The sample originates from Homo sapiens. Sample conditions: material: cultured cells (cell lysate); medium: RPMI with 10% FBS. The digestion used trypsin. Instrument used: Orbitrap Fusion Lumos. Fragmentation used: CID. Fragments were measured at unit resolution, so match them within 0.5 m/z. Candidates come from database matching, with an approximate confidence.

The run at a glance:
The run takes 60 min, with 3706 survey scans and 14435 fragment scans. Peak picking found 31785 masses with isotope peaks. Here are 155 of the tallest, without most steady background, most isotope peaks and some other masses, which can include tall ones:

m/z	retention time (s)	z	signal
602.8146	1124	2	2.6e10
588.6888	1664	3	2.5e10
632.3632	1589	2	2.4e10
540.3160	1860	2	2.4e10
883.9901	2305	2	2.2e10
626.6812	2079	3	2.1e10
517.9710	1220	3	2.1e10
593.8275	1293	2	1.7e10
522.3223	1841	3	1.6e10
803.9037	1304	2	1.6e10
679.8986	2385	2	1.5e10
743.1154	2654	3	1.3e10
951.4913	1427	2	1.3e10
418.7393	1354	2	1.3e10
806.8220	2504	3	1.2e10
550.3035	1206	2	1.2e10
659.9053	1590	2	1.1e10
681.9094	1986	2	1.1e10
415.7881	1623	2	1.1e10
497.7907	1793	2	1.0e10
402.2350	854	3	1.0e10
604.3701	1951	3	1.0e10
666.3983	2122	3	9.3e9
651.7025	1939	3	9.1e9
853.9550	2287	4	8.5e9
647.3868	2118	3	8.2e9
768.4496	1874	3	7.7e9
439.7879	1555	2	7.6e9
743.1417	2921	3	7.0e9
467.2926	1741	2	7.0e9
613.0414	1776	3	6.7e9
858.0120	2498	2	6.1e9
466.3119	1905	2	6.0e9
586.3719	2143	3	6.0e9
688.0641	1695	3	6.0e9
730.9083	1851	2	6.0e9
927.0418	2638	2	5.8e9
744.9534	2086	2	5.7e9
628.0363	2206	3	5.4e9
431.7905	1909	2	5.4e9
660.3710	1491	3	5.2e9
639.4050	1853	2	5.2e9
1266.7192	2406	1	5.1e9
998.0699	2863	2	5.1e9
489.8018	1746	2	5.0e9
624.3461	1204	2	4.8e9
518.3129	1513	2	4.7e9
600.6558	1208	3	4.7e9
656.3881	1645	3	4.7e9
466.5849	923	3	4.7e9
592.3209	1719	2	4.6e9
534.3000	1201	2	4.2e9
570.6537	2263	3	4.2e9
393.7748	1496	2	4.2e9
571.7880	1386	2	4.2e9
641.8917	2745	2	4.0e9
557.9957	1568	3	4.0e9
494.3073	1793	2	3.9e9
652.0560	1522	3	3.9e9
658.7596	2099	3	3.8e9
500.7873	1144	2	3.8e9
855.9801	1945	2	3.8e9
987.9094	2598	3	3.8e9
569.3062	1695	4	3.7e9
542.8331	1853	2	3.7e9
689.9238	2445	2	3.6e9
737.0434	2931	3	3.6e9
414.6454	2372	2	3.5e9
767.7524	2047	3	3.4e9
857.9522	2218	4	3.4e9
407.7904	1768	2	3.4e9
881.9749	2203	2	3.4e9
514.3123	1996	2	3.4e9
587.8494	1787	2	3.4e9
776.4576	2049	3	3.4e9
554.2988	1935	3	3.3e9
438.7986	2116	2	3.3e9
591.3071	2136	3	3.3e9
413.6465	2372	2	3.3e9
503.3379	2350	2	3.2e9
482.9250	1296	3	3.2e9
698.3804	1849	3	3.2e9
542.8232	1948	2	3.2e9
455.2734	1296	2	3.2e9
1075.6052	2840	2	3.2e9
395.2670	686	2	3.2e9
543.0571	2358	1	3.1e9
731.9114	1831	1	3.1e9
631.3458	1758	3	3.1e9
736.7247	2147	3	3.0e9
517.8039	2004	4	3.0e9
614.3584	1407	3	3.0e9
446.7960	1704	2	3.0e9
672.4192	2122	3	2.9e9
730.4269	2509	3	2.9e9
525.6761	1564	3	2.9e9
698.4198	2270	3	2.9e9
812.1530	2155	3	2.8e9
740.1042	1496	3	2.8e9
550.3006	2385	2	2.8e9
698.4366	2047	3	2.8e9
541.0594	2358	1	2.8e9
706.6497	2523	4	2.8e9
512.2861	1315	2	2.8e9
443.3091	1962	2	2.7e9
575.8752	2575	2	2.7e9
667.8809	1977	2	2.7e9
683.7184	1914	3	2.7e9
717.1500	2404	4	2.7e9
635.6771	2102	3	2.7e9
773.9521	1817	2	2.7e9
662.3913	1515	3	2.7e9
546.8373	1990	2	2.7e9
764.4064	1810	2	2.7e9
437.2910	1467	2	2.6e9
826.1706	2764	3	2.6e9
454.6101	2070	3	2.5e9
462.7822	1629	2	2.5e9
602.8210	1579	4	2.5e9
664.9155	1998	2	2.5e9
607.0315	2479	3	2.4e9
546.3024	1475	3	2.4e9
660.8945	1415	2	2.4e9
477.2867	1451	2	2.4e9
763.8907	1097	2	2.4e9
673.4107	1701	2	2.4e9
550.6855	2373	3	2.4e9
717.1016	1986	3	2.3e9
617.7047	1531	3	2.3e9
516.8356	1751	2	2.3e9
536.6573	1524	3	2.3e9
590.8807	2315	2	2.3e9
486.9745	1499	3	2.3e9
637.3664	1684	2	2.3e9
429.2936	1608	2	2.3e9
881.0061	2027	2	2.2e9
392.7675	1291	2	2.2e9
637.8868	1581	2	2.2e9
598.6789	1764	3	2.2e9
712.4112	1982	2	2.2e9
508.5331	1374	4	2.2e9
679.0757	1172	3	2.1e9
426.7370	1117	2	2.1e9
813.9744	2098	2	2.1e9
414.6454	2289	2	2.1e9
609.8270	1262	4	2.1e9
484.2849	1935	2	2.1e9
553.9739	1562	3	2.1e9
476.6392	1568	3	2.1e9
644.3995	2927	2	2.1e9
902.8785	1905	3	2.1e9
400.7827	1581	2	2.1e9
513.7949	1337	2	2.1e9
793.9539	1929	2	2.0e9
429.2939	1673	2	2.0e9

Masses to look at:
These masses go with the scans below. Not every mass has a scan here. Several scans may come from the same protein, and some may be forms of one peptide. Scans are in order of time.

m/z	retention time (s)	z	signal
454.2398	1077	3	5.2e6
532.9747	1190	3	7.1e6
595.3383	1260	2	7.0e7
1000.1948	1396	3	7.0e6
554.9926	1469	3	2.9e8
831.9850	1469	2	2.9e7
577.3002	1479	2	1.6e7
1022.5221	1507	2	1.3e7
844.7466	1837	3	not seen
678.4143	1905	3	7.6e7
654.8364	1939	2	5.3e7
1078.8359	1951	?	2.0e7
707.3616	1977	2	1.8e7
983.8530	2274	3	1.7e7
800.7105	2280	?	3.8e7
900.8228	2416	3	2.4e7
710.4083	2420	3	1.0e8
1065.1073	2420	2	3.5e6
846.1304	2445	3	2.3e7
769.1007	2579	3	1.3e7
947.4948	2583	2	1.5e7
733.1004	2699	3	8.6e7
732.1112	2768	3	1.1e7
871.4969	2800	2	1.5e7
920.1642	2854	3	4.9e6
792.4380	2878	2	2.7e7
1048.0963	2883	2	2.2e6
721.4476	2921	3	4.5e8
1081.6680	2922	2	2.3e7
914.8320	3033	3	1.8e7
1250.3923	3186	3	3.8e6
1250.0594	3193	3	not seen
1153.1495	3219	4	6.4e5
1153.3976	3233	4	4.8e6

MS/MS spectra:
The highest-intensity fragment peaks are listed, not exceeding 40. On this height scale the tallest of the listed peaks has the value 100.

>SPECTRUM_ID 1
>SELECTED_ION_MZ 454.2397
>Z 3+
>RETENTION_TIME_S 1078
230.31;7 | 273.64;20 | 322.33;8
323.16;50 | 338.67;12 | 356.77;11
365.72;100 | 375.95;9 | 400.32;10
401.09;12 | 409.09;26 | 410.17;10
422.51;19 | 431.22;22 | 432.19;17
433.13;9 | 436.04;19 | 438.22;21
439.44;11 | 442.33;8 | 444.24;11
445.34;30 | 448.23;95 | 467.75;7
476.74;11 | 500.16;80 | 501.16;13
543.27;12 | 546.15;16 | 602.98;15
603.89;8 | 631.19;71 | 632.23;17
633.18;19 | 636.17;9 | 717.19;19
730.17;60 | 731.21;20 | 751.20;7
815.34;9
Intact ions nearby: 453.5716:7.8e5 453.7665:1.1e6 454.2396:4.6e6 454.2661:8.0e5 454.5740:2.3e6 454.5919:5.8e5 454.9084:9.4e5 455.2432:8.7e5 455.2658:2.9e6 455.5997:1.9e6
Proposed peptide: (+229.16)-NGVMPSHFSR (0.99)
Matched peaks: {"y4++": 273.64, "y6++": 365.72, "b2": 401.09, "y3": 409.09, "y3 isotope": 410.17, "y7++": 431.22, "parent-H2O+++": 448.23, "b7-H2O++": 467.75, "b7++": 476.74, "b3": 500.16, "b3 isotope": 501.16, "y4": 546.15, "b4": 631.19, "b4 isotope": 632.23, "y5": 633.18, "y6": 730.17, "y6 isotope": 731.21, "b6": 815.34}

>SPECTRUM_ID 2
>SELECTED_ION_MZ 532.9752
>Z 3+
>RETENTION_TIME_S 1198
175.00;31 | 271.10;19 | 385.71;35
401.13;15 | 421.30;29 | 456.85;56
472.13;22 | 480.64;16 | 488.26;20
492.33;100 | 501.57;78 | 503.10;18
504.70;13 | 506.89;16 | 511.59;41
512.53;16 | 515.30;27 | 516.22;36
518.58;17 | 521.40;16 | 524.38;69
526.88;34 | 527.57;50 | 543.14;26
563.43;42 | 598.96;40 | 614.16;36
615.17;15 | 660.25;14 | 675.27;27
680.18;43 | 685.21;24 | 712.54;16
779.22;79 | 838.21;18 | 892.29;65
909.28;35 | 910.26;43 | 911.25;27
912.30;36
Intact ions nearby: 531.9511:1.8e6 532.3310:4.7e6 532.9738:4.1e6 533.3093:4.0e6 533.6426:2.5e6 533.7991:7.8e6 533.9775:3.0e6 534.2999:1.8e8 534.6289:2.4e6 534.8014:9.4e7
Proposed peptide: (+229.16)-RAALEAAAAAAPER (0.99)
Matched peaks: {"y1": 175.00, "b5++": 385.71, "y3": 401.13, "b6++": 421.30, "b7++": 456.85, "y4": 472.13, "b8++": 492.33, "b9-H2O++": 518.58, "parent-H2O+++": 526.88, "y5": 543.14, "b10++": 563.43, "b11++": 598.96, "y6": 614.16, "y6 isotope": 615.17, "y7": 685.21, "b7": 912.30}

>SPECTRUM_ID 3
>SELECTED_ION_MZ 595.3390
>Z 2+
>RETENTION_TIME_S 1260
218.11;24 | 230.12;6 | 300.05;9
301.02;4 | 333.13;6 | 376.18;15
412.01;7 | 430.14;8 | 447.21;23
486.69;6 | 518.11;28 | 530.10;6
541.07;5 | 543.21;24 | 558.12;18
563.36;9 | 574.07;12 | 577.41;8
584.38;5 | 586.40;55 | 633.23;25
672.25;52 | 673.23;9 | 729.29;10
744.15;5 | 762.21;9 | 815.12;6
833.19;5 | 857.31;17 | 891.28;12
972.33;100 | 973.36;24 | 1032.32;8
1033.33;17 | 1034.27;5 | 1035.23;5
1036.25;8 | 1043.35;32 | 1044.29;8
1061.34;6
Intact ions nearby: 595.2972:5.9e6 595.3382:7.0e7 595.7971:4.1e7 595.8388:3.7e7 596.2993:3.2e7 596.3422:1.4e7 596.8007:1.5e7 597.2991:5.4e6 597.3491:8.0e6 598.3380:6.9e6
Proposed peptide: (+229.16)-SILEDLDR (0.45); alternatively (+229.16)-TVIEVDER (0.35)
Matched peaks under the best match: {"b2-H2O": 412.01, "b2": 430.14, "y4": 518.11, "b3": 543.21, "parent-H2O++": 586.40, "b4": 672.25, "b4 isotope": 673.23}

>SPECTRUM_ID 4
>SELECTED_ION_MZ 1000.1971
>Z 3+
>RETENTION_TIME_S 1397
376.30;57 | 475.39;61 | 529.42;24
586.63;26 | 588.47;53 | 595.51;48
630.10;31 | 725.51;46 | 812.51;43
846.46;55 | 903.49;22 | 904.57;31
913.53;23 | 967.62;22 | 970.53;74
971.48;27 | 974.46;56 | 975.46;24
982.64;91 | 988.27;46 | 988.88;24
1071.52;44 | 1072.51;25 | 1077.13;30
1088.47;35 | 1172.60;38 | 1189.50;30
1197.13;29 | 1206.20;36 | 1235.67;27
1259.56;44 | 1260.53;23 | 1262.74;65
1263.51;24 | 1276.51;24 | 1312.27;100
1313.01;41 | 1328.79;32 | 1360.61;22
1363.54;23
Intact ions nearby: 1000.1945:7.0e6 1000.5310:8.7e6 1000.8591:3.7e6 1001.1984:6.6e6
Proposed peptide: (+229.16)-ISVSTEGANTSSSTSTSTTGTSHLVK(+229.16) (0.99)
Matched peaks: {"y1": 376.30, "y2": 475.39, "b3": 529.42, "y3": 588.47, "y4": 725.51, "y5": 812.51, "b6": 846.46, "b7": 903.49, "y6": 913.53, "y7": 970.53, "y7 isotope": 971.48, "b8": 974.46, "b8 isotope": 975.46, "y8": 1071.52, "y8 isotope": 1072.51, "y20++": 1077.13, "b9": 1088.47, "y9": 1172.60, "b10": 1189.50, "b23-H2O++": 1197.13, "b23++": 1206.20, "y23++": 1235.67, "y10": 1259.56, "y10 isotope": 1260.53, "b24++": 1262.74, "b11": 1276.51, "b25++": 1312.27, "y25++": 1328.79, "y11": 1360.61, "b12": 1363.54}

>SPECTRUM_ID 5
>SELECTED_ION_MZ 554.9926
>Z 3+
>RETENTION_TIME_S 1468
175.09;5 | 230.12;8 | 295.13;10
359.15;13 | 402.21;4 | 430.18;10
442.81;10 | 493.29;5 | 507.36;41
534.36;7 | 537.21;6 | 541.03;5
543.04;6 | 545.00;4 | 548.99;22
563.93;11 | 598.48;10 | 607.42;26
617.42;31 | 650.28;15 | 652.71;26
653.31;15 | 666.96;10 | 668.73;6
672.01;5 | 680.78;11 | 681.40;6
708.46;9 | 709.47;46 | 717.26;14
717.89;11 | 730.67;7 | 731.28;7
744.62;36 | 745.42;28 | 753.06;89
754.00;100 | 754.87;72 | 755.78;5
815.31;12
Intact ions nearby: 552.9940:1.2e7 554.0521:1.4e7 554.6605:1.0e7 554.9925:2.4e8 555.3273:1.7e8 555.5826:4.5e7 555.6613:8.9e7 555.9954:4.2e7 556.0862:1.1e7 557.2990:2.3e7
Proposed peptide: (+229.16)-EAPK(+229.16)ELSFGAR (0.99)
Matched peaks: {"y1": 175.09, "b1": 359.15, "a2": 402.21, "b2": 430.18, "b4++": 442.81, "b5++": 507.36, "y5": 537.21, "parent-H2O+++": 548.99, "b6++": 563.93, "b7-H2O++": 598.48, "b7++": 607.42, "y9++": 617.42, "y6": 650.28, "y10++": 652.71, "b8-H2O++": 672.01, "b8++": 680.78, "b9++": 709.47, "b10++": 744.62}

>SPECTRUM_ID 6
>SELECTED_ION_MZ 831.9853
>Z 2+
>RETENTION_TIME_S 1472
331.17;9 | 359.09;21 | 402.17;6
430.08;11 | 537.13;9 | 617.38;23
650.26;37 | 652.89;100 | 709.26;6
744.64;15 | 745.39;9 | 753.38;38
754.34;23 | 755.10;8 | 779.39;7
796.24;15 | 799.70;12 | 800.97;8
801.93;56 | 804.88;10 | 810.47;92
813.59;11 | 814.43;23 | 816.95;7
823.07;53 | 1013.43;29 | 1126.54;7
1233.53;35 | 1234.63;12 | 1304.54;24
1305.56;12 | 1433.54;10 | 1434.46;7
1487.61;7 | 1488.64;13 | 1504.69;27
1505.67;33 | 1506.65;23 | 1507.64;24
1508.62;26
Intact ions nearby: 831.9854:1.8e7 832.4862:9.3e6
Same neutral mass as scan 5, in a different charge state and at about the same time. Shared peaks include that scan's b1, b2, b9++, y5, y6, y9++ and y10++.
Proposed peptide: (+229.16)-EAPK(+229.16)ELSFGAR (0.99)
Matched peaks: {"a1": 331.17, "b1": 359.09, "a2": 402.17, "b2": 430.08, "y5": 537.13, "y9++": 617.38, "y6": 650.26, "y10++": 652.89, "b9++": 709.26, "y7": 779.39, "parent-H2O++": 823.07, "b5": 1013.43, "b6": 1126.54, "y9": 1233.53, "y9 isotope": 1234.63, "y10": 1304.54, "y10 isotope": 1305.56, "b10": 1488.64}

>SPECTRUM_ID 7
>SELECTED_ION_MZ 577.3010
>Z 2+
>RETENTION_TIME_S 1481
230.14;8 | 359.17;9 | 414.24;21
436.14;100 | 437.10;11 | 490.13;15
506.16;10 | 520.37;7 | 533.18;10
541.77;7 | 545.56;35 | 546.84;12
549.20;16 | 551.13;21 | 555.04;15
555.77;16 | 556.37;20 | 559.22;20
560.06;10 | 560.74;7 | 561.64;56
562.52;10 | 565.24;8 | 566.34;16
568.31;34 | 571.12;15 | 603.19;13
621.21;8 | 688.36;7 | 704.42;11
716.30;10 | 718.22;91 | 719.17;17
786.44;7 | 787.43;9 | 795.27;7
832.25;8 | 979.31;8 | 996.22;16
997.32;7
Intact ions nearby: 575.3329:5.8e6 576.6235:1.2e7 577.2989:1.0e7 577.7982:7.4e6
Proposed peptide: (+229.16)-IM(+15.99)LDNM(+15.99)R (0.99)
Matched peaks: {"y3": 436.14, "y3 isotope": 437.10, "b2": 490.13, "y4": 551.13, "parent-H2O++": 568.31, "b3": 603.19, "b4": 718.22, "b4 isotope": 719.17, "b5": 832.25, "b6": 979.31}

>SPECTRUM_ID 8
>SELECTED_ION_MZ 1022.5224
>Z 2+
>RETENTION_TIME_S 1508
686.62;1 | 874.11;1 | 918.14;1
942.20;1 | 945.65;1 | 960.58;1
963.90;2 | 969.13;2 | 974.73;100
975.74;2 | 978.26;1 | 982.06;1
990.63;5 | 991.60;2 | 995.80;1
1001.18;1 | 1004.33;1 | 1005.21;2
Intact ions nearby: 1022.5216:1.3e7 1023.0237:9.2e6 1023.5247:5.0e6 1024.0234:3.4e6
Proposed peptide: unassigned

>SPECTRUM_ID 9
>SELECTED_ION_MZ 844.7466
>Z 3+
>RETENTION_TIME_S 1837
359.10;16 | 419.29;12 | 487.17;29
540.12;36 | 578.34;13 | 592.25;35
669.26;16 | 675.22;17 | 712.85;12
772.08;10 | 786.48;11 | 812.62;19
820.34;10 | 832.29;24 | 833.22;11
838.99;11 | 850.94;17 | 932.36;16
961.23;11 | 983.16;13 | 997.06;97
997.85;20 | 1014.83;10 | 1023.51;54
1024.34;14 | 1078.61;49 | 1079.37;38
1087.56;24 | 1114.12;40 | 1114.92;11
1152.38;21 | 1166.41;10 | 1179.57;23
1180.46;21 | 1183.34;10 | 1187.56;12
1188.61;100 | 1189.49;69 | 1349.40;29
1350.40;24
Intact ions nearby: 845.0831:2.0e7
Proposed peptide: (+229.16)-EQPPRFAQPGSFEYEYAMR (0.99)
Matched peaks: {"b1": 359.10, "b5++": 419.29, "b2": 487.17, "y4": 540.12, "b8++": 592.25, "y5": 669.26, "y11++": 675.22, "b11++": 712.85, "b12++": 786.48, "b5-NH3": 820.34, "y6": 832.29, "y6 isotope": 833.22, "parent-H2O+++": 838.99, "b13++": 850.94, "b14++": 932.36, "y7": 961.23, "b15++": 997.06, "y17++": 1023.51, "b16++": 1078.61, "y18++": 1087.56, "b17++": 1114.12, "b18++": 1179.57, "y11": 1349.40, "y11 isotope": 1350.40}

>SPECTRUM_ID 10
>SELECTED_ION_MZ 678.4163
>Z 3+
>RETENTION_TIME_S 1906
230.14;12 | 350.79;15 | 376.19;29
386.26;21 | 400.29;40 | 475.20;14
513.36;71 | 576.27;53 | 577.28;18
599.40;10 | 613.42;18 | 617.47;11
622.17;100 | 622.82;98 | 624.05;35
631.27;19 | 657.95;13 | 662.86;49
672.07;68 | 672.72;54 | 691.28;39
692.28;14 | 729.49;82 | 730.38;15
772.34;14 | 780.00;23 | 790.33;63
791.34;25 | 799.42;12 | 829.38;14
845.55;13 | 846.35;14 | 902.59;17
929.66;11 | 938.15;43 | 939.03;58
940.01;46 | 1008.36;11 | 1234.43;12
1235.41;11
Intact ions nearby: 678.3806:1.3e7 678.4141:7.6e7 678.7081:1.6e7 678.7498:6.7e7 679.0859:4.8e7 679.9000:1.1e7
Proposed peptide: (+229.16)-LK(+229.16)VPEW(+31.99)VDTVK(+229.16) (0.90)
Matched peaks: {"b2++": 350.79, "y1": 376.19, "b3++": 400.29, "y2": 475.20, "b5++": 513.36, "y3": 576.27, "y3 isotope": 577.28, "b6-H2O++": 613.42, "b6++": 622.17, "b7-H2O++": 662.86, "b7++": 672.07, "parent-H2O+++": 672.72, "y4": 691.28, "y4 isotope": 692.28, "b8++": 729.49, "y5-H2O": 772.34, "b9++": 780.00, "y5": 790.33, "y5 isotope": 791.34, "b3": 799.42, "b10++": 829.38, "y10++": 846.35, "y6": 1008.36, "y8": 1234.43, "y8 isotope": 1235.41}

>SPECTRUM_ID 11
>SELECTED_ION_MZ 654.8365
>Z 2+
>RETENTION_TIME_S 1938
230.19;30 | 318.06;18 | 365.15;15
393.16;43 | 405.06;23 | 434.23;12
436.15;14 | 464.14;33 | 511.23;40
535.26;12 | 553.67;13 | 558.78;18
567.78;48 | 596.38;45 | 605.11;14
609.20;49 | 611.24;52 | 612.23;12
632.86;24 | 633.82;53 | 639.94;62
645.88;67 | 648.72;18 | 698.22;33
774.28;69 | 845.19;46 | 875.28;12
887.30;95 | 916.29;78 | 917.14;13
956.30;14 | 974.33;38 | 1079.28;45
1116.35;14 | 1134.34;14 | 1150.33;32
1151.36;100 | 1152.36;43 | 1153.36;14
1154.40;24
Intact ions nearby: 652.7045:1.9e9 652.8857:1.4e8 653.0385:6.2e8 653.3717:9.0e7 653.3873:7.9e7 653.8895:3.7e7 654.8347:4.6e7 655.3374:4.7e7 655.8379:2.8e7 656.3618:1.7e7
Proposed peptide: (+229.16)-YAFYLSC(+57.02)R (0.99)
Matched peaks: {"y2-NH3": 318.06, "a1": 365.15, "b1": 393.16, "y3-NH3": 405.06, "a2": 436.15, "b2": 464.14, "y4": 535.26, "b3": 611.24, "b3 isotope": 612.23, "parent-H2O++": 645.88, "y5": 698.22, "b4": 774.28, "y6": 845.19, "b5": 887.30, "y7": 916.29, "y7 isotope": 917.14, "b6-H2O": 956.30, "b6": 974.33, "b7-H2O": 1116.35, "b7": 1134.34}

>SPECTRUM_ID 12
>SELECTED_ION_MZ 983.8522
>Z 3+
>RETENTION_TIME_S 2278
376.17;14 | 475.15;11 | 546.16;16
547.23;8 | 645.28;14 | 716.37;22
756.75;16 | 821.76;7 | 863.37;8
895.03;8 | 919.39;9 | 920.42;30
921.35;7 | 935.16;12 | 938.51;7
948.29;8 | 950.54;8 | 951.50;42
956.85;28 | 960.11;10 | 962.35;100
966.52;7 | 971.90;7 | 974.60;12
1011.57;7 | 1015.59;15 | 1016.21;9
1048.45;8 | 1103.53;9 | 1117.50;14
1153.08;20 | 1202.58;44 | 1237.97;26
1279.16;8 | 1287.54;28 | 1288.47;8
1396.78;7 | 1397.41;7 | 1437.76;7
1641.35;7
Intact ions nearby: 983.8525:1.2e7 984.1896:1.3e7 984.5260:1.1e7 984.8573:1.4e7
Proposed peptide: (+229.16)-VVGIHM(+15.99)QGLGC(+57.02)DEM(+15.99)LQGFAVAVK(+229.16) (0.99)
Matched peaks: {"y1": 376.17, "y2": 475.15, "y3": 546.16, "y4": 645.28, "y5": 716.37, "b12++": 756.75, "b13++": 821.76, "y6": 863.37, "b14++": 895.03, "y7": 920.42, "y7 isotope": 921.35, "b15++": 951.50, "b16++": 1015.59, "y8": 1048.45, "b18++": 1117.50, "b19++": 1153.08, "b20++": 1202.58, "b21++": 1237.97, "b22++": 1287.54, "y11": 1437.76}

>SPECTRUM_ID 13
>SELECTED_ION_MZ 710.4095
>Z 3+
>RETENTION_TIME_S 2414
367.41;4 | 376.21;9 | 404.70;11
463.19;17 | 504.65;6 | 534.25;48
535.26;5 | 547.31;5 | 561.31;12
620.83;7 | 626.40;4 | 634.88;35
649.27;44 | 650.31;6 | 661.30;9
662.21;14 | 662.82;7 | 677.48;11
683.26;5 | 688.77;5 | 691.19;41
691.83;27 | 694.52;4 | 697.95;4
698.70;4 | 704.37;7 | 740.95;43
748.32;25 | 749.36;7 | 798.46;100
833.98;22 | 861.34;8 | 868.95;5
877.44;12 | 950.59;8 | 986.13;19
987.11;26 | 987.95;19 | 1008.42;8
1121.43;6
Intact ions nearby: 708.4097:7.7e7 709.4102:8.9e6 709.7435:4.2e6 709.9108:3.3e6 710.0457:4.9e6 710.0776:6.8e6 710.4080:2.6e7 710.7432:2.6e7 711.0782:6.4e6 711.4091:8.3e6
Proposed peptide: (+229.16)-YSGRDSLIFLVDASK(+229.16) (0.99)
Matched peaks: {"y1": 376.21, "b5++": 404.70, "y2": 463.19, "y3": 534.25, "y3 isotope": 535.26, "b8++ or y8++": 561.31, "b9++": 634.88, "y4": 649.27, "y4 isotope": 650.31, "y10++": 661.30, "b10++": 691.19, "parent-H2O+++": 704.37, "b11++": 740.95, "y5": 748.32, "y5 isotope": 749.36, "b12++": 798.46, "b13++": 833.98, "y6": 861.34, "b14++": 877.44, "b7 or y7": 1008.42}

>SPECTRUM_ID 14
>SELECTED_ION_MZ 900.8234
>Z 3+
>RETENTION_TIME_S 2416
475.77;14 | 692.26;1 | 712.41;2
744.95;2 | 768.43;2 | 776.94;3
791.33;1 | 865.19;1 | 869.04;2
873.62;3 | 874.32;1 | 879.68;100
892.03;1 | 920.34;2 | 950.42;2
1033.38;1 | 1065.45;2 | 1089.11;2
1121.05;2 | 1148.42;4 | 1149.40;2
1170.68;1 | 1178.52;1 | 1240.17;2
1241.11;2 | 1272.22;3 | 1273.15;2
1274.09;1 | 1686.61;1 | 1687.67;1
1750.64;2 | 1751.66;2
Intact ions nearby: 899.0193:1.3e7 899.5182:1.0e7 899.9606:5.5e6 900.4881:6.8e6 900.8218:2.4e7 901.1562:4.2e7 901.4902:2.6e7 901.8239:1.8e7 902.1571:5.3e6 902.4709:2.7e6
Proposed peptide: (+229.16)-MVTMVEIDQM(+15.99)VIDGC(+57.02)K(+229.16)K(+229.16) (0.99)
Matched peaks: {"y4++ or y8+++": 475.77, "b4": 692.26, "y9++": 776.94, "b5": 791.33, "b6": 920.34, "y4": 950.42, "b7": 1033.38, "y5": 1065.45, "b8": 1148.42, "b8 isotope": 1149.40, "y6": 1178.52}

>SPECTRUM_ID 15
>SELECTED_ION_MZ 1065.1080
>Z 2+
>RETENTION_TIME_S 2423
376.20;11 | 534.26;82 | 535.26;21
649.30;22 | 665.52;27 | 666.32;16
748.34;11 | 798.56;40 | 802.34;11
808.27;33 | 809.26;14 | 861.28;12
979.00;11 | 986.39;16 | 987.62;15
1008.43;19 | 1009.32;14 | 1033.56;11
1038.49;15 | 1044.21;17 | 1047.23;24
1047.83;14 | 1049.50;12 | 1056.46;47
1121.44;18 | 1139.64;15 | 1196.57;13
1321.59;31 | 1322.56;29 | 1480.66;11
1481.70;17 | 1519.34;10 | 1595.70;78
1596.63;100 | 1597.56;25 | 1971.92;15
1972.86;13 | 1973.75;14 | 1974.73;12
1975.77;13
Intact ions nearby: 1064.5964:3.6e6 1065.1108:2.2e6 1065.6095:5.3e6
Same neutral mass as scan 13, in a different charge state and at about the same time. Recurring here: that scan's b12++, y1, y3, y4, y5 and y6.
Proposed peptide: (+229.16)-YSGRDSLIFLVDASK(+229.16) (0.99)
Matched peaks: {"y1": 376.20, "y3": 534.26, "y3 isotope": 535.26, "y4": 649.30, "y5": 748.34, "b12++": 798.56, "b5": 808.27, "b5 isotope": 809.26, "y6": 861.28, "y7 or b7": 1008.43, "b8 or y8": 1121.44, "y10": 1321.59, "y10 isotope": 1322.56, "b11": 1480.66, "b12": 1595.70}

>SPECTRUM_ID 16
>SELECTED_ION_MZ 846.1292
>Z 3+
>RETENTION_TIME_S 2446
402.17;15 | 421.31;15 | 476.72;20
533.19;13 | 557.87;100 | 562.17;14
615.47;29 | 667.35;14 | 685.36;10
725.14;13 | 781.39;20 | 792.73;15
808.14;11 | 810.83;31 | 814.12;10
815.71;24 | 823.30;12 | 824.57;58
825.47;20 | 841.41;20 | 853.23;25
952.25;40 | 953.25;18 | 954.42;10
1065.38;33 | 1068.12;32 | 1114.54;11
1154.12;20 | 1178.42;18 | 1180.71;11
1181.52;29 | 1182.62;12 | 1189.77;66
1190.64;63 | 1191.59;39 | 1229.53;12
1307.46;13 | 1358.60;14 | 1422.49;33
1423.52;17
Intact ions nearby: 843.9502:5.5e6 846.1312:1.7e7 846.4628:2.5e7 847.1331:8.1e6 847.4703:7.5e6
Proposed peptide: (+229.16)-GDC(+57.02)YQVLIEDC(+57.02)IPVLK(+229.16)R (0.99)
Matched peaks: {"b2": 402.17, "y5++": 421.31, "b6++": 476.72, "b7++": 533.19, "y7++": 557.87, "b3 or y12+++": 562.17, "y8++": 615.47, "b4": 725.14, "y11++": 792.73, "y5": 841.41, "b5": 853.23, "b6": 952.25, "b6 isotope": 953.25, "b7": 1065.38, "y15++": 1068.12, "y7": 1114.54, "b8": 1178.42, "b16++": 1181.52, "y8": 1229.53, "b9": 1307.46, "y9": 1358.60, "b10": 1422.49, "b10 isotope": 1423.52}

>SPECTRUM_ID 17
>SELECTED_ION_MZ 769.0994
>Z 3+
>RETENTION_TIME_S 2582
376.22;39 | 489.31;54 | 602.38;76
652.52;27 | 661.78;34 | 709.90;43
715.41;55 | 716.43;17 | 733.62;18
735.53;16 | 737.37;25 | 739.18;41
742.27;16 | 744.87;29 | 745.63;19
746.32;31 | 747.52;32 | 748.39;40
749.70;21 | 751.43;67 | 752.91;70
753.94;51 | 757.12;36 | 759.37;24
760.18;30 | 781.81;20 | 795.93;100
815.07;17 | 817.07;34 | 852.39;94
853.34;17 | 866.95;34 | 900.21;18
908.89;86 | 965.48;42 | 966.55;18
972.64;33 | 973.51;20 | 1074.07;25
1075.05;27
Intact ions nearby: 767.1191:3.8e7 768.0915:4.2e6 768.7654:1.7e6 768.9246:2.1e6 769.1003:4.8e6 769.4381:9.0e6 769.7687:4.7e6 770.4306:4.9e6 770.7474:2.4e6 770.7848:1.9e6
Proposed peptide: (+229.16)-EFVMAAGTANTMHLLIK(+229.16) (0.90)
Matched peaks: {"y1": 376.22, "y2": 489.31, "y3": 602.38, "b11++": 661.78, "y4": 715.41, "y4 isotope": 716.43, "y12++": 749.70, "b13++": 795.93, "b14++ or y5": 852.39, "b15++": 908.89, "b16++": 965.48}

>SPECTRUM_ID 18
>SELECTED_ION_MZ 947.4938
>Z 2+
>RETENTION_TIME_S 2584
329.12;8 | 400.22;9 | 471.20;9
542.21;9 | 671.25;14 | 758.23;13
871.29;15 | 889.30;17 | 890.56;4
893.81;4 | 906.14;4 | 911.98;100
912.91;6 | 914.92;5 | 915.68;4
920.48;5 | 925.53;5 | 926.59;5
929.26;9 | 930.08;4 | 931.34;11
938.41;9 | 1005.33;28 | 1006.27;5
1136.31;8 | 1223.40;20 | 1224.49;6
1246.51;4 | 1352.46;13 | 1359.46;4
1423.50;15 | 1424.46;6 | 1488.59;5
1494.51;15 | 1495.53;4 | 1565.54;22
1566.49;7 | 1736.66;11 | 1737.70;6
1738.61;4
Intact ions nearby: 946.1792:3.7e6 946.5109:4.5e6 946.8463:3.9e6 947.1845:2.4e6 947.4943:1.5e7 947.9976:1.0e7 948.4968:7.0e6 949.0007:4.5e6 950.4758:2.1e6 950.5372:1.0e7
Proposed peptide: (+229.16)-VAAAESMPFLLEC(+57.02)AR (0.99)
Matched peaks: {"b1": 329.12, "b2": 400.22, "b3": 471.20, "b4": 542.21, "b5": 671.25, "b6": 758.23, "b7-H2O": 871.29, "b7": 889.30, "parent-H2O++": 938.41, "y8": 1005.33, "y8 isotope": 1006.27, "y9": 1136.31, "y10": 1223.40, "y10 isotope": 1224.49, "b10": 1246.51, "y11": 1352.46, "b11": 1359.46, "y12": 1423.50, "y12 isotope": 1424.46, "b12": 1488.59, "y13": 1494.51, "y13 isotope": 1495.53, "y14": 1565.54, "y14 isotope": 1566.49}

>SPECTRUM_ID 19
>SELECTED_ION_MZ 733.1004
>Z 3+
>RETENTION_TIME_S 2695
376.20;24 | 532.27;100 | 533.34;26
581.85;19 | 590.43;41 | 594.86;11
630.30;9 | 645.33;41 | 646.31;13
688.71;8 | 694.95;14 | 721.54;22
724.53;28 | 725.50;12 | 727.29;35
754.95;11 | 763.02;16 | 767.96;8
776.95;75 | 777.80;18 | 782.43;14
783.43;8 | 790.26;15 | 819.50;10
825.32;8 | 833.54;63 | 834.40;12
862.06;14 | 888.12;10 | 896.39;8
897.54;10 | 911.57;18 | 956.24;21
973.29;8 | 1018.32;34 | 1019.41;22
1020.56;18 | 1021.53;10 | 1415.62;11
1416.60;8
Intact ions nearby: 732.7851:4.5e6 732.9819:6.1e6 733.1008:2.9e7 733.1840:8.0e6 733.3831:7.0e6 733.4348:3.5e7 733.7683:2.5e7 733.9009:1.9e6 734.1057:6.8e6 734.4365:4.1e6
Proposed peptide: (+229.16)-SSLLC(+57.02)LDLGLNHIGVK(+229.16) (0.99)
Matched peaks: {"y1": 376.20, "y3": 532.27, "y3 isotope": 533.34, "y9++": 590.43, "b9++": 594.86, "b4": 630.30, "y4": 645.33, "y4 isotope": 646.31, "parent-H2O+++": 727.29, "b12-H2O++": 767.96, "b12++": 776.95, "y5": 782.43, "y5 isotope": 783.43, "b5": 790.26, "b13++": 833.54, "b14++": 862.06, "y6": 896.39, "y14++": 897.54, "b15++": 911.57, "b7": 1018.32, "b7 isotope": 1019.41, "b11": 1415.62, "b11 isotope": 1416.60}

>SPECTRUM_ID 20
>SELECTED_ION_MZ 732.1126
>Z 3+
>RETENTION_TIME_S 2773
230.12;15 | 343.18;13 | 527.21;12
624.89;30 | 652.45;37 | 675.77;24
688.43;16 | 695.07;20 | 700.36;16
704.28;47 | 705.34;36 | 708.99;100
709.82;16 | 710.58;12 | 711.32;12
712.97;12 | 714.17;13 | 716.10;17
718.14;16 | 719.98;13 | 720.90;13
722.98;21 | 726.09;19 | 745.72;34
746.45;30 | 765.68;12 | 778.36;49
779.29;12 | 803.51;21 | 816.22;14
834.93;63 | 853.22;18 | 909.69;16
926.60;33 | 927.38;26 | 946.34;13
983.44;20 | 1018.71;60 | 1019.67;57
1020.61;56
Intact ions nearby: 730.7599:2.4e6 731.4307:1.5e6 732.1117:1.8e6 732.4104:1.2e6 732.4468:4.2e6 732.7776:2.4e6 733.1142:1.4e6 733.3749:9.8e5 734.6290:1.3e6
Proposed peptide: (+229.16)-IFVDIEK(+229.16)LPW(+31.99)SK(+229.16) (0.85)
Matched peaks: {"b1": 343.18, "y6++": 624.89, "b7++": 652.45, "b4": 704.28, "b8++": 708.99, "parent-H2O+++": 726.09, "y8++": 745.72, "y4": 778.36, "y4 isotope": 779.29, "y9++": 803.51, "y10++": 853.22, "y11++": 926.60}

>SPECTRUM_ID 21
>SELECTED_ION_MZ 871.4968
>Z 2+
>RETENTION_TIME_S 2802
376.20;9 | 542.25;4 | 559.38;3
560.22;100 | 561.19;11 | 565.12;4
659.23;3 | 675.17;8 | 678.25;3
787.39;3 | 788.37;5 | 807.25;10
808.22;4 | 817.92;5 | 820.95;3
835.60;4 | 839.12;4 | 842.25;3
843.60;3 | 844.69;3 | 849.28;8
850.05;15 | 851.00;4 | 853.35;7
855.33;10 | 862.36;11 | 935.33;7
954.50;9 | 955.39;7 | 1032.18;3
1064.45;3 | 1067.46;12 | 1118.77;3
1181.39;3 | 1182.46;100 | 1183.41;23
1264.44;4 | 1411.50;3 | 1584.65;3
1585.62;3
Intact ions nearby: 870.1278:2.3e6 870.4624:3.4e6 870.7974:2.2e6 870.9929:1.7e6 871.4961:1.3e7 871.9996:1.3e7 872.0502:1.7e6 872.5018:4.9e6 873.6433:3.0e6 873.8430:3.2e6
Proposed peptide: (+229.16)-TFSLEFLDPSK(+229.16) (0.99)
Matched peaks: {"y1": 376.20, "y3-H2O": 542.25, "y3": 560.22, "y3 isotope": 561.19, "b3": 565.12, "y4": 675.17, "b4": 678.25, "y5": 788.37, "b5": 807.25, "b5 isotope": 808.22, "parent-H2O++": 862.36, "y6": 935.33, "b6": 954.50, "b6 isotope": 955.39, "y7": 1064.45, "b7": 1067.46, "b8": 1182.46, "b8 isotope": 1183.41, "y9": 1264.44, "y10": 1411.50}

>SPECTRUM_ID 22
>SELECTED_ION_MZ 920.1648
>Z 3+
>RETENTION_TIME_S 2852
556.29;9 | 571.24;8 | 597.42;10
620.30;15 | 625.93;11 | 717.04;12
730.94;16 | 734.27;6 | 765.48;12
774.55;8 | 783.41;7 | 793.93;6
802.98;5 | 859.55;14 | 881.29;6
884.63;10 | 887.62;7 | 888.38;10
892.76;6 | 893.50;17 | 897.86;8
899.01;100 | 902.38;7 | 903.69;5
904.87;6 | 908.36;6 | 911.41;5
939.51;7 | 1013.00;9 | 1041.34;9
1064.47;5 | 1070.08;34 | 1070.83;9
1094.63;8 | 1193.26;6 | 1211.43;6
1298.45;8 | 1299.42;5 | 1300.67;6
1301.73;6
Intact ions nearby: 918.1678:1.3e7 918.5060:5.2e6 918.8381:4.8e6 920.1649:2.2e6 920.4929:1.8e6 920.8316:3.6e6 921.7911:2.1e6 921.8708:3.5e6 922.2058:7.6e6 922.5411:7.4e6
Proposed peptide: (+229.16)-LLDVLSGHEGPISGLC(+57.02)FNPM(+15.99)K(+229.16) (0.99)
Matched peaks: {"b3": 571.24, "b9++": 597.42, "y3": 620.30, "b10++": 625.93, "b12++": 730.94, "y4": 734.27, "b13-H2O++ or b5-H2O": 765.48, "b13++": 774.55, "b14-H2O++": 793.93, "b14++": 802.98, "b15++": 859.55, "y5": 881.29, "b16++": 939.51, "b17++": 1013.00, "y6": 1041.34, "b8": 1064.47, "b18++": 1070.08, "y18++": 1094.63, "y8": 1211.43, "y9": 1298.45, "y9 isotope": 1299.42}

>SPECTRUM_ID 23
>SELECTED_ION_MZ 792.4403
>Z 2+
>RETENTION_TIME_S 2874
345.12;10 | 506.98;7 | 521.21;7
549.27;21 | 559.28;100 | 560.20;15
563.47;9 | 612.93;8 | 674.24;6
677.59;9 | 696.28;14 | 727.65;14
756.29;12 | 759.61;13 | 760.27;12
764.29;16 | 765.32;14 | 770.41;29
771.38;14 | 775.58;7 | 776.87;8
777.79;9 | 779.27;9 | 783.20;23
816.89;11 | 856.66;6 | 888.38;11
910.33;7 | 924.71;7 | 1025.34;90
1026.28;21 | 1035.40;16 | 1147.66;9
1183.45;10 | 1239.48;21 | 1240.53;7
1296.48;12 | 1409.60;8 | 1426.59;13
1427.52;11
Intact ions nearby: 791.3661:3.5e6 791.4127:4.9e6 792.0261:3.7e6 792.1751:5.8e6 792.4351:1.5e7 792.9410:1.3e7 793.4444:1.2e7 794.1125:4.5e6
Proposed peptide: (+229.16)-DGFFTLDSALLR (0.99)
Matched peaks: {"b1": 345.12, "a3": 521.21, "b3": 549.27, "y5": 559.28, "y5 isotope": 560.20, "y6": 674.24, "b4": 696.28, "y7-NH3": 770.41, "y7-NH3 isotope": 771.38, "b5-H2O": 779.27, "parent-H2O++": 783.20, "y8": 888.38, "b6": 910.33, "b7": 1025.34, "b7 isotope": 1026.28, "y9": 1035.40, "b9": 1183.45, "y11": 1239.48, "y11 isotope": 1240.53, "b10": 1296.48, "b11": 1409.60}

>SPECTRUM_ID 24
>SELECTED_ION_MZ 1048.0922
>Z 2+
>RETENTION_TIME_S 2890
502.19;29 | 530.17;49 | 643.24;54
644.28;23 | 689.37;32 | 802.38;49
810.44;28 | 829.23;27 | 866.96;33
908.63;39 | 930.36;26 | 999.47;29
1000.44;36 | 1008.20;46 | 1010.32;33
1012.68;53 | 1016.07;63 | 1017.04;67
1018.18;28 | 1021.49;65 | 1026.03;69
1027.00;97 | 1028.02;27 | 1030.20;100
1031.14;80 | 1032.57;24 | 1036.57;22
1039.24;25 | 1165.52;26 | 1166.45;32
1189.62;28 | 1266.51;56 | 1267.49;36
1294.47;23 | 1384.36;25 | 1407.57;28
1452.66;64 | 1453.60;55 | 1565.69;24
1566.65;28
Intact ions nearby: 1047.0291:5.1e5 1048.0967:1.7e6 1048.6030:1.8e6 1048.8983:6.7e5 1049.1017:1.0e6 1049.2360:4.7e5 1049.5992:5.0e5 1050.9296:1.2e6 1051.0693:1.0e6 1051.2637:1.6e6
Proposed peptide: (+229.16)-NWIWTSYIINQAK(+229.16) (0.99)
Matched peaks: {"a2": 502.19, "b2": 530.17, "b3": 643.24, "b3 isotope": 644.28, "y4": 689.37, "y5": 802.38, "b4": 829.23, "b5": 930.36, "b6-H2O": 999.47, "b6-NH3": 1000.44, "parent-H2O++": 1039.24, "y8": 1165.52, "y9": 1266.51, "y9 isotope": 1267.49, "y10": 1452.66, "y10 isotope": 1453.60, "y11": 1565.69, "y11 isotope": 1566.65}

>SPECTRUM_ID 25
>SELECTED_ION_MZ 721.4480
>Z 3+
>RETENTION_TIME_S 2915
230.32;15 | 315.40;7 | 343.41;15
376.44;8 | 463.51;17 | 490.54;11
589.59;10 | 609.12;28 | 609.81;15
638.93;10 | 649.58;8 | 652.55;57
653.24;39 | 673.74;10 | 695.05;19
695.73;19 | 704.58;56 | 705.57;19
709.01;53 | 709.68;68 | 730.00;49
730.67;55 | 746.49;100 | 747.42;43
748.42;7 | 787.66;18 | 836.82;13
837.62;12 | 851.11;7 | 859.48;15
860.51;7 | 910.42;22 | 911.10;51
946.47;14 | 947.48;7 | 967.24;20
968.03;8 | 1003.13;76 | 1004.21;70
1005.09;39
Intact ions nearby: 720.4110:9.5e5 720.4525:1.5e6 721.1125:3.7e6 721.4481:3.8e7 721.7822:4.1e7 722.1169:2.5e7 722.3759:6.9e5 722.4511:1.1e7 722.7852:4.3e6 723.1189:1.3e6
Against scan 20, the neutral mass is about 31.99 Da lighter. Recurring here: that scan's b1, b4, b7++ and b8++. Moved by the same mass, divided by the ion's charge: scan 20's y4 to 746.49, y6++ to 609.12, y8++ to 730.00, y9++ to 787.66.
Proposed peptide: (+229.16)-IFVDIEK(+229.16)LPWSK(+229.16) (0.99)
Matched peaks: {"a1": 315.40, "b1": 343.41, "y1": 376.44, "y2": 463.51, "b2": 490.54, "b3": 589.59, "y6++": 609.12, "y3": 649.58, "b7++": 652.55, "y7++": 673.74, "b4": 704.58, "b4 isotope": 705.57, "b8++": 709.01, "y8++": 730.00, "y4": 746.49, "y4 isotope": 747.42, "y9++": 787.66, "y5": 859.48, "y5 isotope": 860.51, "b6": 946.47, "b6 isotope": 947.48}

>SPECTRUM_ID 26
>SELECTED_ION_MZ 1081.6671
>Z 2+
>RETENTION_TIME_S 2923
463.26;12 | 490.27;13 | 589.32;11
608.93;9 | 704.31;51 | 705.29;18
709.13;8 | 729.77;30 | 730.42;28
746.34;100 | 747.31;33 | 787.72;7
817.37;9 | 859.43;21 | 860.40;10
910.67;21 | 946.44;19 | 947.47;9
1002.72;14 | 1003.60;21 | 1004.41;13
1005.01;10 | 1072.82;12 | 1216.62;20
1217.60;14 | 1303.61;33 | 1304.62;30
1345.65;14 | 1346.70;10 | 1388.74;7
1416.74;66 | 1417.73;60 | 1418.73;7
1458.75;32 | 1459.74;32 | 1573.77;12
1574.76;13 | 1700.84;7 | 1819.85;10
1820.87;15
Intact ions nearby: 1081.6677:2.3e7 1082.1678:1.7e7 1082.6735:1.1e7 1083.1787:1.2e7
Same neutral mass as scan 25, at another charge and at about the same time. Recurring here: scan 25's b6, b8++, y2, y4, y5, y6++, y8++ and y9++.
Proposed peptide: (+229.16)-IFVDIEK(+229.16)LPWSK(+229.16) (0.99)
Matched peaks: {"y2": 463.26, "b2": 490.27, "b3": 589.32, "y6++": 608.93, "b4": 704.31, "b4 isotope": 705.29, "b8++": 709.13, "y8++": 729.77, "y4": 746.34, "y4 isotope": 747.31, "y9++": 787.72, "b5": 817.37, "y5": 859.43, "y5 isotope": 860.40, "y11++": 910.67, "b6": 946.44, "b6 isotope": 947.47, "parent-H2O++": 1072.82, "y6": 1216.62, "y6 isotope": 1217.60, "b7": 1303.61, "b7 isotope": 1304.62, "y7": 1345.65, "y7 isotope": 1346.70, "a8": 1388.74, "b8": 1416.74, "b8 isotope": 1417.73, "y8": 1458.75, "y8 isotope": 1459.74, "y9": 1573.77, "y9 isotope": 1574.76, "y11": 1819.85}

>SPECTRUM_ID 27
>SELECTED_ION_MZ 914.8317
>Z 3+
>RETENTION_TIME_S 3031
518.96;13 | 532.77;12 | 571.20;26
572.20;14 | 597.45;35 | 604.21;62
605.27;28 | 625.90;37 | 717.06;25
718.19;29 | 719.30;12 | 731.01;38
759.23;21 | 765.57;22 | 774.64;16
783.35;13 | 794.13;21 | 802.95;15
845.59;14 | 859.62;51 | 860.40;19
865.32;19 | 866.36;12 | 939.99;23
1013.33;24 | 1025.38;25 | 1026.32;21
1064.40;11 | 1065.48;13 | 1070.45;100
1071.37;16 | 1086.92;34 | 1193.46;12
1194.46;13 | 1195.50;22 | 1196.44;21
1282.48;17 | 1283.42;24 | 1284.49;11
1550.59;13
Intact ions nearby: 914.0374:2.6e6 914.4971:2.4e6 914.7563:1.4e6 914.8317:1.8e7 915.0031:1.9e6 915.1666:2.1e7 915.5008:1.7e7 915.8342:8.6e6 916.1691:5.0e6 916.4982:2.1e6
Relative to scan 22, the neutral mass is about 16.00 Da lighter. The peaks in common include scan 22's b10++, b12++, b13++, b14++, b15++, b16++, b17++ and b18++. Moved by the same mass: scan 22's y3 to 604.21, y4 to 718.19, y5 to 865.32, y6 to 1025.38, y8 to 1195.50.
Proposed peptide: (+229.16)-LLDVLSGHEGPISGLC(+57.02)FNPMK(+229.16) (0.99)
Matched peaks: {"b8++": 532.77, "b3": 571.20, "b9++": 597.45, "y3": 604.21, "y3 isotope": 605.27, "b10++": 625.90, "y4": 718.19, "y4 isotope": 719.30, "b12++": 731.01, "b13++": 774.64, "b5": 783.35, "b14++": 802.95, "b15++": 859.62, "y5": 865.32, "y5 isotope": 866.36, "b16++": 939.99, "b17++": 1013.33, "y6": 1025.38, "b8": 1064.40, "b18++": 1070.45, "y18++": 1086.92, "b9": 1193.46, "y8": 1195.50, "y8 isotope": 1196.44, "y9": 1282.48}

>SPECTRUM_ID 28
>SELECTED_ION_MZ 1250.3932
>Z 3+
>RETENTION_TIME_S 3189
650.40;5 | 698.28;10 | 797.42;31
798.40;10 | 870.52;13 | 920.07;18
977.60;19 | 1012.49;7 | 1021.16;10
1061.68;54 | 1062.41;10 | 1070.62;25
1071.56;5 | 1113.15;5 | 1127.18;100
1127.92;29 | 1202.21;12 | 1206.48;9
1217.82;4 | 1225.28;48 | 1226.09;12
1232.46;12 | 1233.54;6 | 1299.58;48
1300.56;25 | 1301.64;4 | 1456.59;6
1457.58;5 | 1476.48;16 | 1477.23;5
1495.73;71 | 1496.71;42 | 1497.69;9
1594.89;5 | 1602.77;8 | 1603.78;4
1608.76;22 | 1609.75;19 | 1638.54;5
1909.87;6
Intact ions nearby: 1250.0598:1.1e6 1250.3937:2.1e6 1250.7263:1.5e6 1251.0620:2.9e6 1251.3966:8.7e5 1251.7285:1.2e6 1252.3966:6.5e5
Proposed peptide: (+229.16)-LQGAVVPPVNGVEIHVDSVLPVPPIEFGVSPK(+229.16) at M+1 (0.90)
Matched peaks: {"y10++": 650.40, "b5": 698.28, "b6": 797.42, "b6 isotope": 798.40, "b15++": 870.52, "b16++": 920.07, "b17++": 977.60, "b18++": 1021.16, "b19-H2O++": 1061.68, "b19++": 1070.62, "b20++": 1127.18, "b22++": 1225.28, "y10": 1299.58, "y10 isotope": 1300.56, "y26++": 1476.48, "y12": 1495.73, "y12 isotope": 1496.71, "b29++": 1594.89, "b14": 1602.77, "b14 isotope": 1603.78, "y13": 1608.76, "y13 isotope": 1609.75, "b30++": 1638.54, "y16": 1909.87}

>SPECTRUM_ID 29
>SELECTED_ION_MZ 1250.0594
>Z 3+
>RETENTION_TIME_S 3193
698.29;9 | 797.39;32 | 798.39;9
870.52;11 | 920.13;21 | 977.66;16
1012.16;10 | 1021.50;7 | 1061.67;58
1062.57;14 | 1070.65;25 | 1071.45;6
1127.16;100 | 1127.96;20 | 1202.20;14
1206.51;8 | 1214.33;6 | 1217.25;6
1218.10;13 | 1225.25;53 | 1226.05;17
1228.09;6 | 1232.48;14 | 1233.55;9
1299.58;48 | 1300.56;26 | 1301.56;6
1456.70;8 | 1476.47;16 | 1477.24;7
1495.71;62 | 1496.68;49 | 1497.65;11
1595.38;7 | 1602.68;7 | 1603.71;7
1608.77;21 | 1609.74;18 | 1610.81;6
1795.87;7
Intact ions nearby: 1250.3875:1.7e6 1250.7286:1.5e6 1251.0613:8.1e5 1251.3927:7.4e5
Proposed peptide: (+229.16)-LQGAVVPPVNGVEIHVDSVLPVPPIEFGVSPK(+229.16) (0.90)
Matched peaks: {"b5": 698.29, "b6": 797.39, "b6 isotope": 798.39, "b15++": 870.52, "b16++": 920.13, "b17++": 977.66, "b18-H2O++": 1012.16, "b18++": 1021.50, "b19-H2O++": 1061.67, "b19++": 1070.65, "b20++": 1127.16, "b22++": 1225.25, "y10": 1299.58, "y10 isotope": 1300.56, "y26++": 1476.47, "y12": 1495.71, "y12 isotope": 1496.68, "b29++": 1595.38, "b14": 1602.68, "b14 isotope": 1603.71, "y13": 1608.77, "y13 isotope": 1609.74}

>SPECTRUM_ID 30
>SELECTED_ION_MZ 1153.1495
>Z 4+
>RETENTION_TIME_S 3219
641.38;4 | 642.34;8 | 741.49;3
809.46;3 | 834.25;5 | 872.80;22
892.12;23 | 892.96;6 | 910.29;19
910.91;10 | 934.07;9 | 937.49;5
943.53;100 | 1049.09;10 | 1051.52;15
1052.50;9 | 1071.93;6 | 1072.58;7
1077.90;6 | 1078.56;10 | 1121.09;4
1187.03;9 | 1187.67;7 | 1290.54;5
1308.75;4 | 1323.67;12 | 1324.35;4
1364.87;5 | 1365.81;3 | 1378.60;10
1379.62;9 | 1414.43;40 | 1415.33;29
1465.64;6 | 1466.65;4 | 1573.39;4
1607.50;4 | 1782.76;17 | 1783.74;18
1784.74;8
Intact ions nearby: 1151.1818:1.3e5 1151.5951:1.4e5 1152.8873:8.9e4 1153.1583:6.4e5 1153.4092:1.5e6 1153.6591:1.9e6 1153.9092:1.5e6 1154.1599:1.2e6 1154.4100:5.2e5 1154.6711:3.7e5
Proposed peptide: (+229.16)-GLQLPAPLLDSMVEVHNK(+229.16)VDLVPGYSPTEPNVVPVSALR (0.90)
Matched peaks: {"y6": 642.34, "y7": 741.49, "b6": 809.46, "b20+++": 872.80, "y17++": 892.12, "b21+++": 910.29, "y9-NH3": 937.49, "b22+++": 943.53, "y27+++ or b25+++": 1049.09, "y10": 1051.52, "y10 isotope": 1052.50, "b29+++": 1187.03, "y35+++ or b33+++": 1323.67, "b21++": 1364.87, "y13": 1378.60, "y13 isotope": 1379.62, "b22++": 1414.43, "b26-H2O++": 1607.50, "y17": 1782.76, "y17 isotope": 1783.74}

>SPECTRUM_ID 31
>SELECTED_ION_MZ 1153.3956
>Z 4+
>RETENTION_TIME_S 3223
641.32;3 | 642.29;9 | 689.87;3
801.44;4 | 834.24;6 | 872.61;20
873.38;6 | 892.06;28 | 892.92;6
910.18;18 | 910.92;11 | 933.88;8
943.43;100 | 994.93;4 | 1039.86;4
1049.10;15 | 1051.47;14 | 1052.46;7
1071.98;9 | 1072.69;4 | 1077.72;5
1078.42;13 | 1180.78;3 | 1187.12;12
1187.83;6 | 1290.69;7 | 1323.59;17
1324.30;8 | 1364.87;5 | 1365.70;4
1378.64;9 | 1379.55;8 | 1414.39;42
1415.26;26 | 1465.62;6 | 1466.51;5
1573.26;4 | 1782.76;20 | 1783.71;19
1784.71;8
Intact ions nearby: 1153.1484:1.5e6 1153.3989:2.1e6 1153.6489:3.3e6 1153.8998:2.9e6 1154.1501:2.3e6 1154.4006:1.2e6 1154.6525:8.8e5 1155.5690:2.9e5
Proposed peptide: (+229.16)-GLQLPAPLLDSMVEVHNK(+229.16)VDLVPGYSPTEPNVVPVSALR at M+1 (0.80); alternatively (+229.16)-GLQLPAPLLDSMVEVHN(+0.98)K(+229.16)VDLVPGYSPTEPNVVPVSALR (0.05)
Matched peaks under the best match: {"b4": 641.32, "y6": 642.29, "y13++": 689.87, "b20+++": 872.61, "y17++": 892.06, "b21+++": 910.18, "y24-H2O+++": 933.88, "b22+++": 943.43, "y27+++ or b25+++": 1049.10, "y10": 1051.47, "y10 isotope": 1052.46, "b26-H2O+++": 1071.98, "b29+++": 1187.12, "b33+++ or y35+++": 1323.59, "b21++": 1364.87, "y13": 1378.64, "y13 isotope": 1379.55, "b22++": 1414.39, "y17": 1782.76, "y17 isotope": 1783.71}

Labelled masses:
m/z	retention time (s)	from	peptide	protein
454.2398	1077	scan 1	(+229.16)-NGVMPSHFSR	RPS19
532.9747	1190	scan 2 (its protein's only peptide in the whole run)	(+229.16)-RAALEAAAAAAPER	ZNF598 (rests on one peptide)
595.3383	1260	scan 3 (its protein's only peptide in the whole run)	(+229.16)-SILEDLDR (only a guess)	CFAP61, if the peptide is right (rests on one peptide)
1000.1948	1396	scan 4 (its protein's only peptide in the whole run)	(+229.16)-ISVSTEGANTSSSTSTSTTGTSHLVK(+229.16)	NRG1 (rests on one peptide)
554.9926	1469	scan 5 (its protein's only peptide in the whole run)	(+229.16)-EAPK(+229.16)ELSFGAR	UMPS (rests on one peptide)
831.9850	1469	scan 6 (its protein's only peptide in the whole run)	(+229.16)-EAPK(+229.16)ELSFGAR	UMPS (rests on one peptide)
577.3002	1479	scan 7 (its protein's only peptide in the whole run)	(+229.16)-IM(+15.99)LDNM(+15.99)R	SCRN3 (rests on one peptide)
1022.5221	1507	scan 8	not assigned	-
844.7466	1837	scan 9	(+229.16)-EQPPRFAQPGSFEYEYAMR	NONO
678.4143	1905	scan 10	(+229.16)-LK(+229.16)VPEW(+31.99)VDTVK(+229.16)	RPS19
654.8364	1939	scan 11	(+229.16)-YAFYLSC(+57.02)R	NLRP2
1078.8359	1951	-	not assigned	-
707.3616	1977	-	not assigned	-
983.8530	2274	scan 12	(+229.16)-VVGIHM(+15.99)QGLGC(+57.02)DEM(+15.99)LQGFAVAVK(+229.16)	GSR
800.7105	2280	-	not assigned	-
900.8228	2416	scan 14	(+229.16)-MVTMVEIDQM(+15.99)VIDGC(+57.02)K(+229.16)K(+229.16)	SMS
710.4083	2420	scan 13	(+229.16)-YSGRDSLIFLVDASK(+229.16)	XRCC6
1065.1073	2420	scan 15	(+229.16)-YSGRDSLIFLVDASK(+229.16)	XRCC6
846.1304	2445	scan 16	(+229.16)-GDC(+57.02)YQVLIEDC(+57.02)IPVLK(+229.16)R	SMS
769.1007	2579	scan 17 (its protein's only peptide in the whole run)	(+229.16)-EFVMAAGTANTMHLLIK(+229.16)	ARHGAP18 (rests on one peptide)
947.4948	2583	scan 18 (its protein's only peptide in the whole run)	(+229.16)-VAAAESMPFLLEC(+57.02)AR	RANBP6 (rests on one peptide)
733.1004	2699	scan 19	(+229.16)-SSLLC(+57.02)LDLGLNHIGVK(+229.16)	NLRP2
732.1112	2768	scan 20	(+229.16)-IFVDIEK(+229.16)LPW(+31.99)SK(+229.16)	PYGL
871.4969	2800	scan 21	(+229.16)-TFSLEFLDPSK(+229.16)	PLA2G15
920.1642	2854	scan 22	(+229.16)-LLDVLSGHEGPISGLC(+57.02)FNPM(+15.99)K(+229.16)	PWP2
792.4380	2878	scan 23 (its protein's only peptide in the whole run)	(+229.16)-DGFFTLDSALLR	TRUB2 (rests on one peptide)
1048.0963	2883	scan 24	(+229.16)-NWIWTSYIINQAK(+229.16)	GTF3C1
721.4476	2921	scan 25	(+229.16)-IFVDIEK(+229.16)LPWSK(+229.16)	PYGL
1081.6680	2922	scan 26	(+229.16)-IFVDIEK(+229.16)LPWSK(+229.16)	PYGL
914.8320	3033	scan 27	(+229.16)-LLDVLSGHEGPISGLC(+57.02)FNPMK(+229.16)	PWP2
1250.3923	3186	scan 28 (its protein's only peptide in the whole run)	(+229.16)-LQGAVVPPVNGVEIHVDSVLPVPPIEFGVSPK(+229.16) at M+1	PRRC2B (rests on one peptide)
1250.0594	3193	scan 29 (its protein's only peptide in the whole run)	(+229.16)-LQGAVVPPVNGVEIHVDSVLPVPPIEFGVSPK(+229.16)	PRRC2B (rests on one peptide)
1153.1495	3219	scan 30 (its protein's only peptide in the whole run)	(+229.16)-GLQLPAPLLDSMVEVHNK(+229.16)VDLVPGYSPTEPNVVPVSALR	GTPBP6 (rests on one peptide)
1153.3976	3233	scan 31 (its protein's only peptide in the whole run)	(+229.16)-GLQLPAPLLDSMVEVHNK(+229.16)VDLVPGYSPTEPNVVPVSALR at M+1 (uncertain)	GTPBP6 (rests on one peptide)

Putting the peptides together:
- Scans 1 and 10: 2 peptides of Small ribosomal subunit protein eS19 (RPS19, P39019). These scans cover residues 28-38 and 85-94 of its 145 residues.
- Scans 11 and 19: 2 peptides of NACHT, LRR and PYD domains-containing protein 2 (NLRP2, Q9NX02). These scans cover residues 241-248 and 925-940 of its 1062 residues.
- Scans 14 and 16: 2 peptides of Spermine synthase (SMS, P52788). These scans cover residues 215-231 and 246-262 of its 366 residues.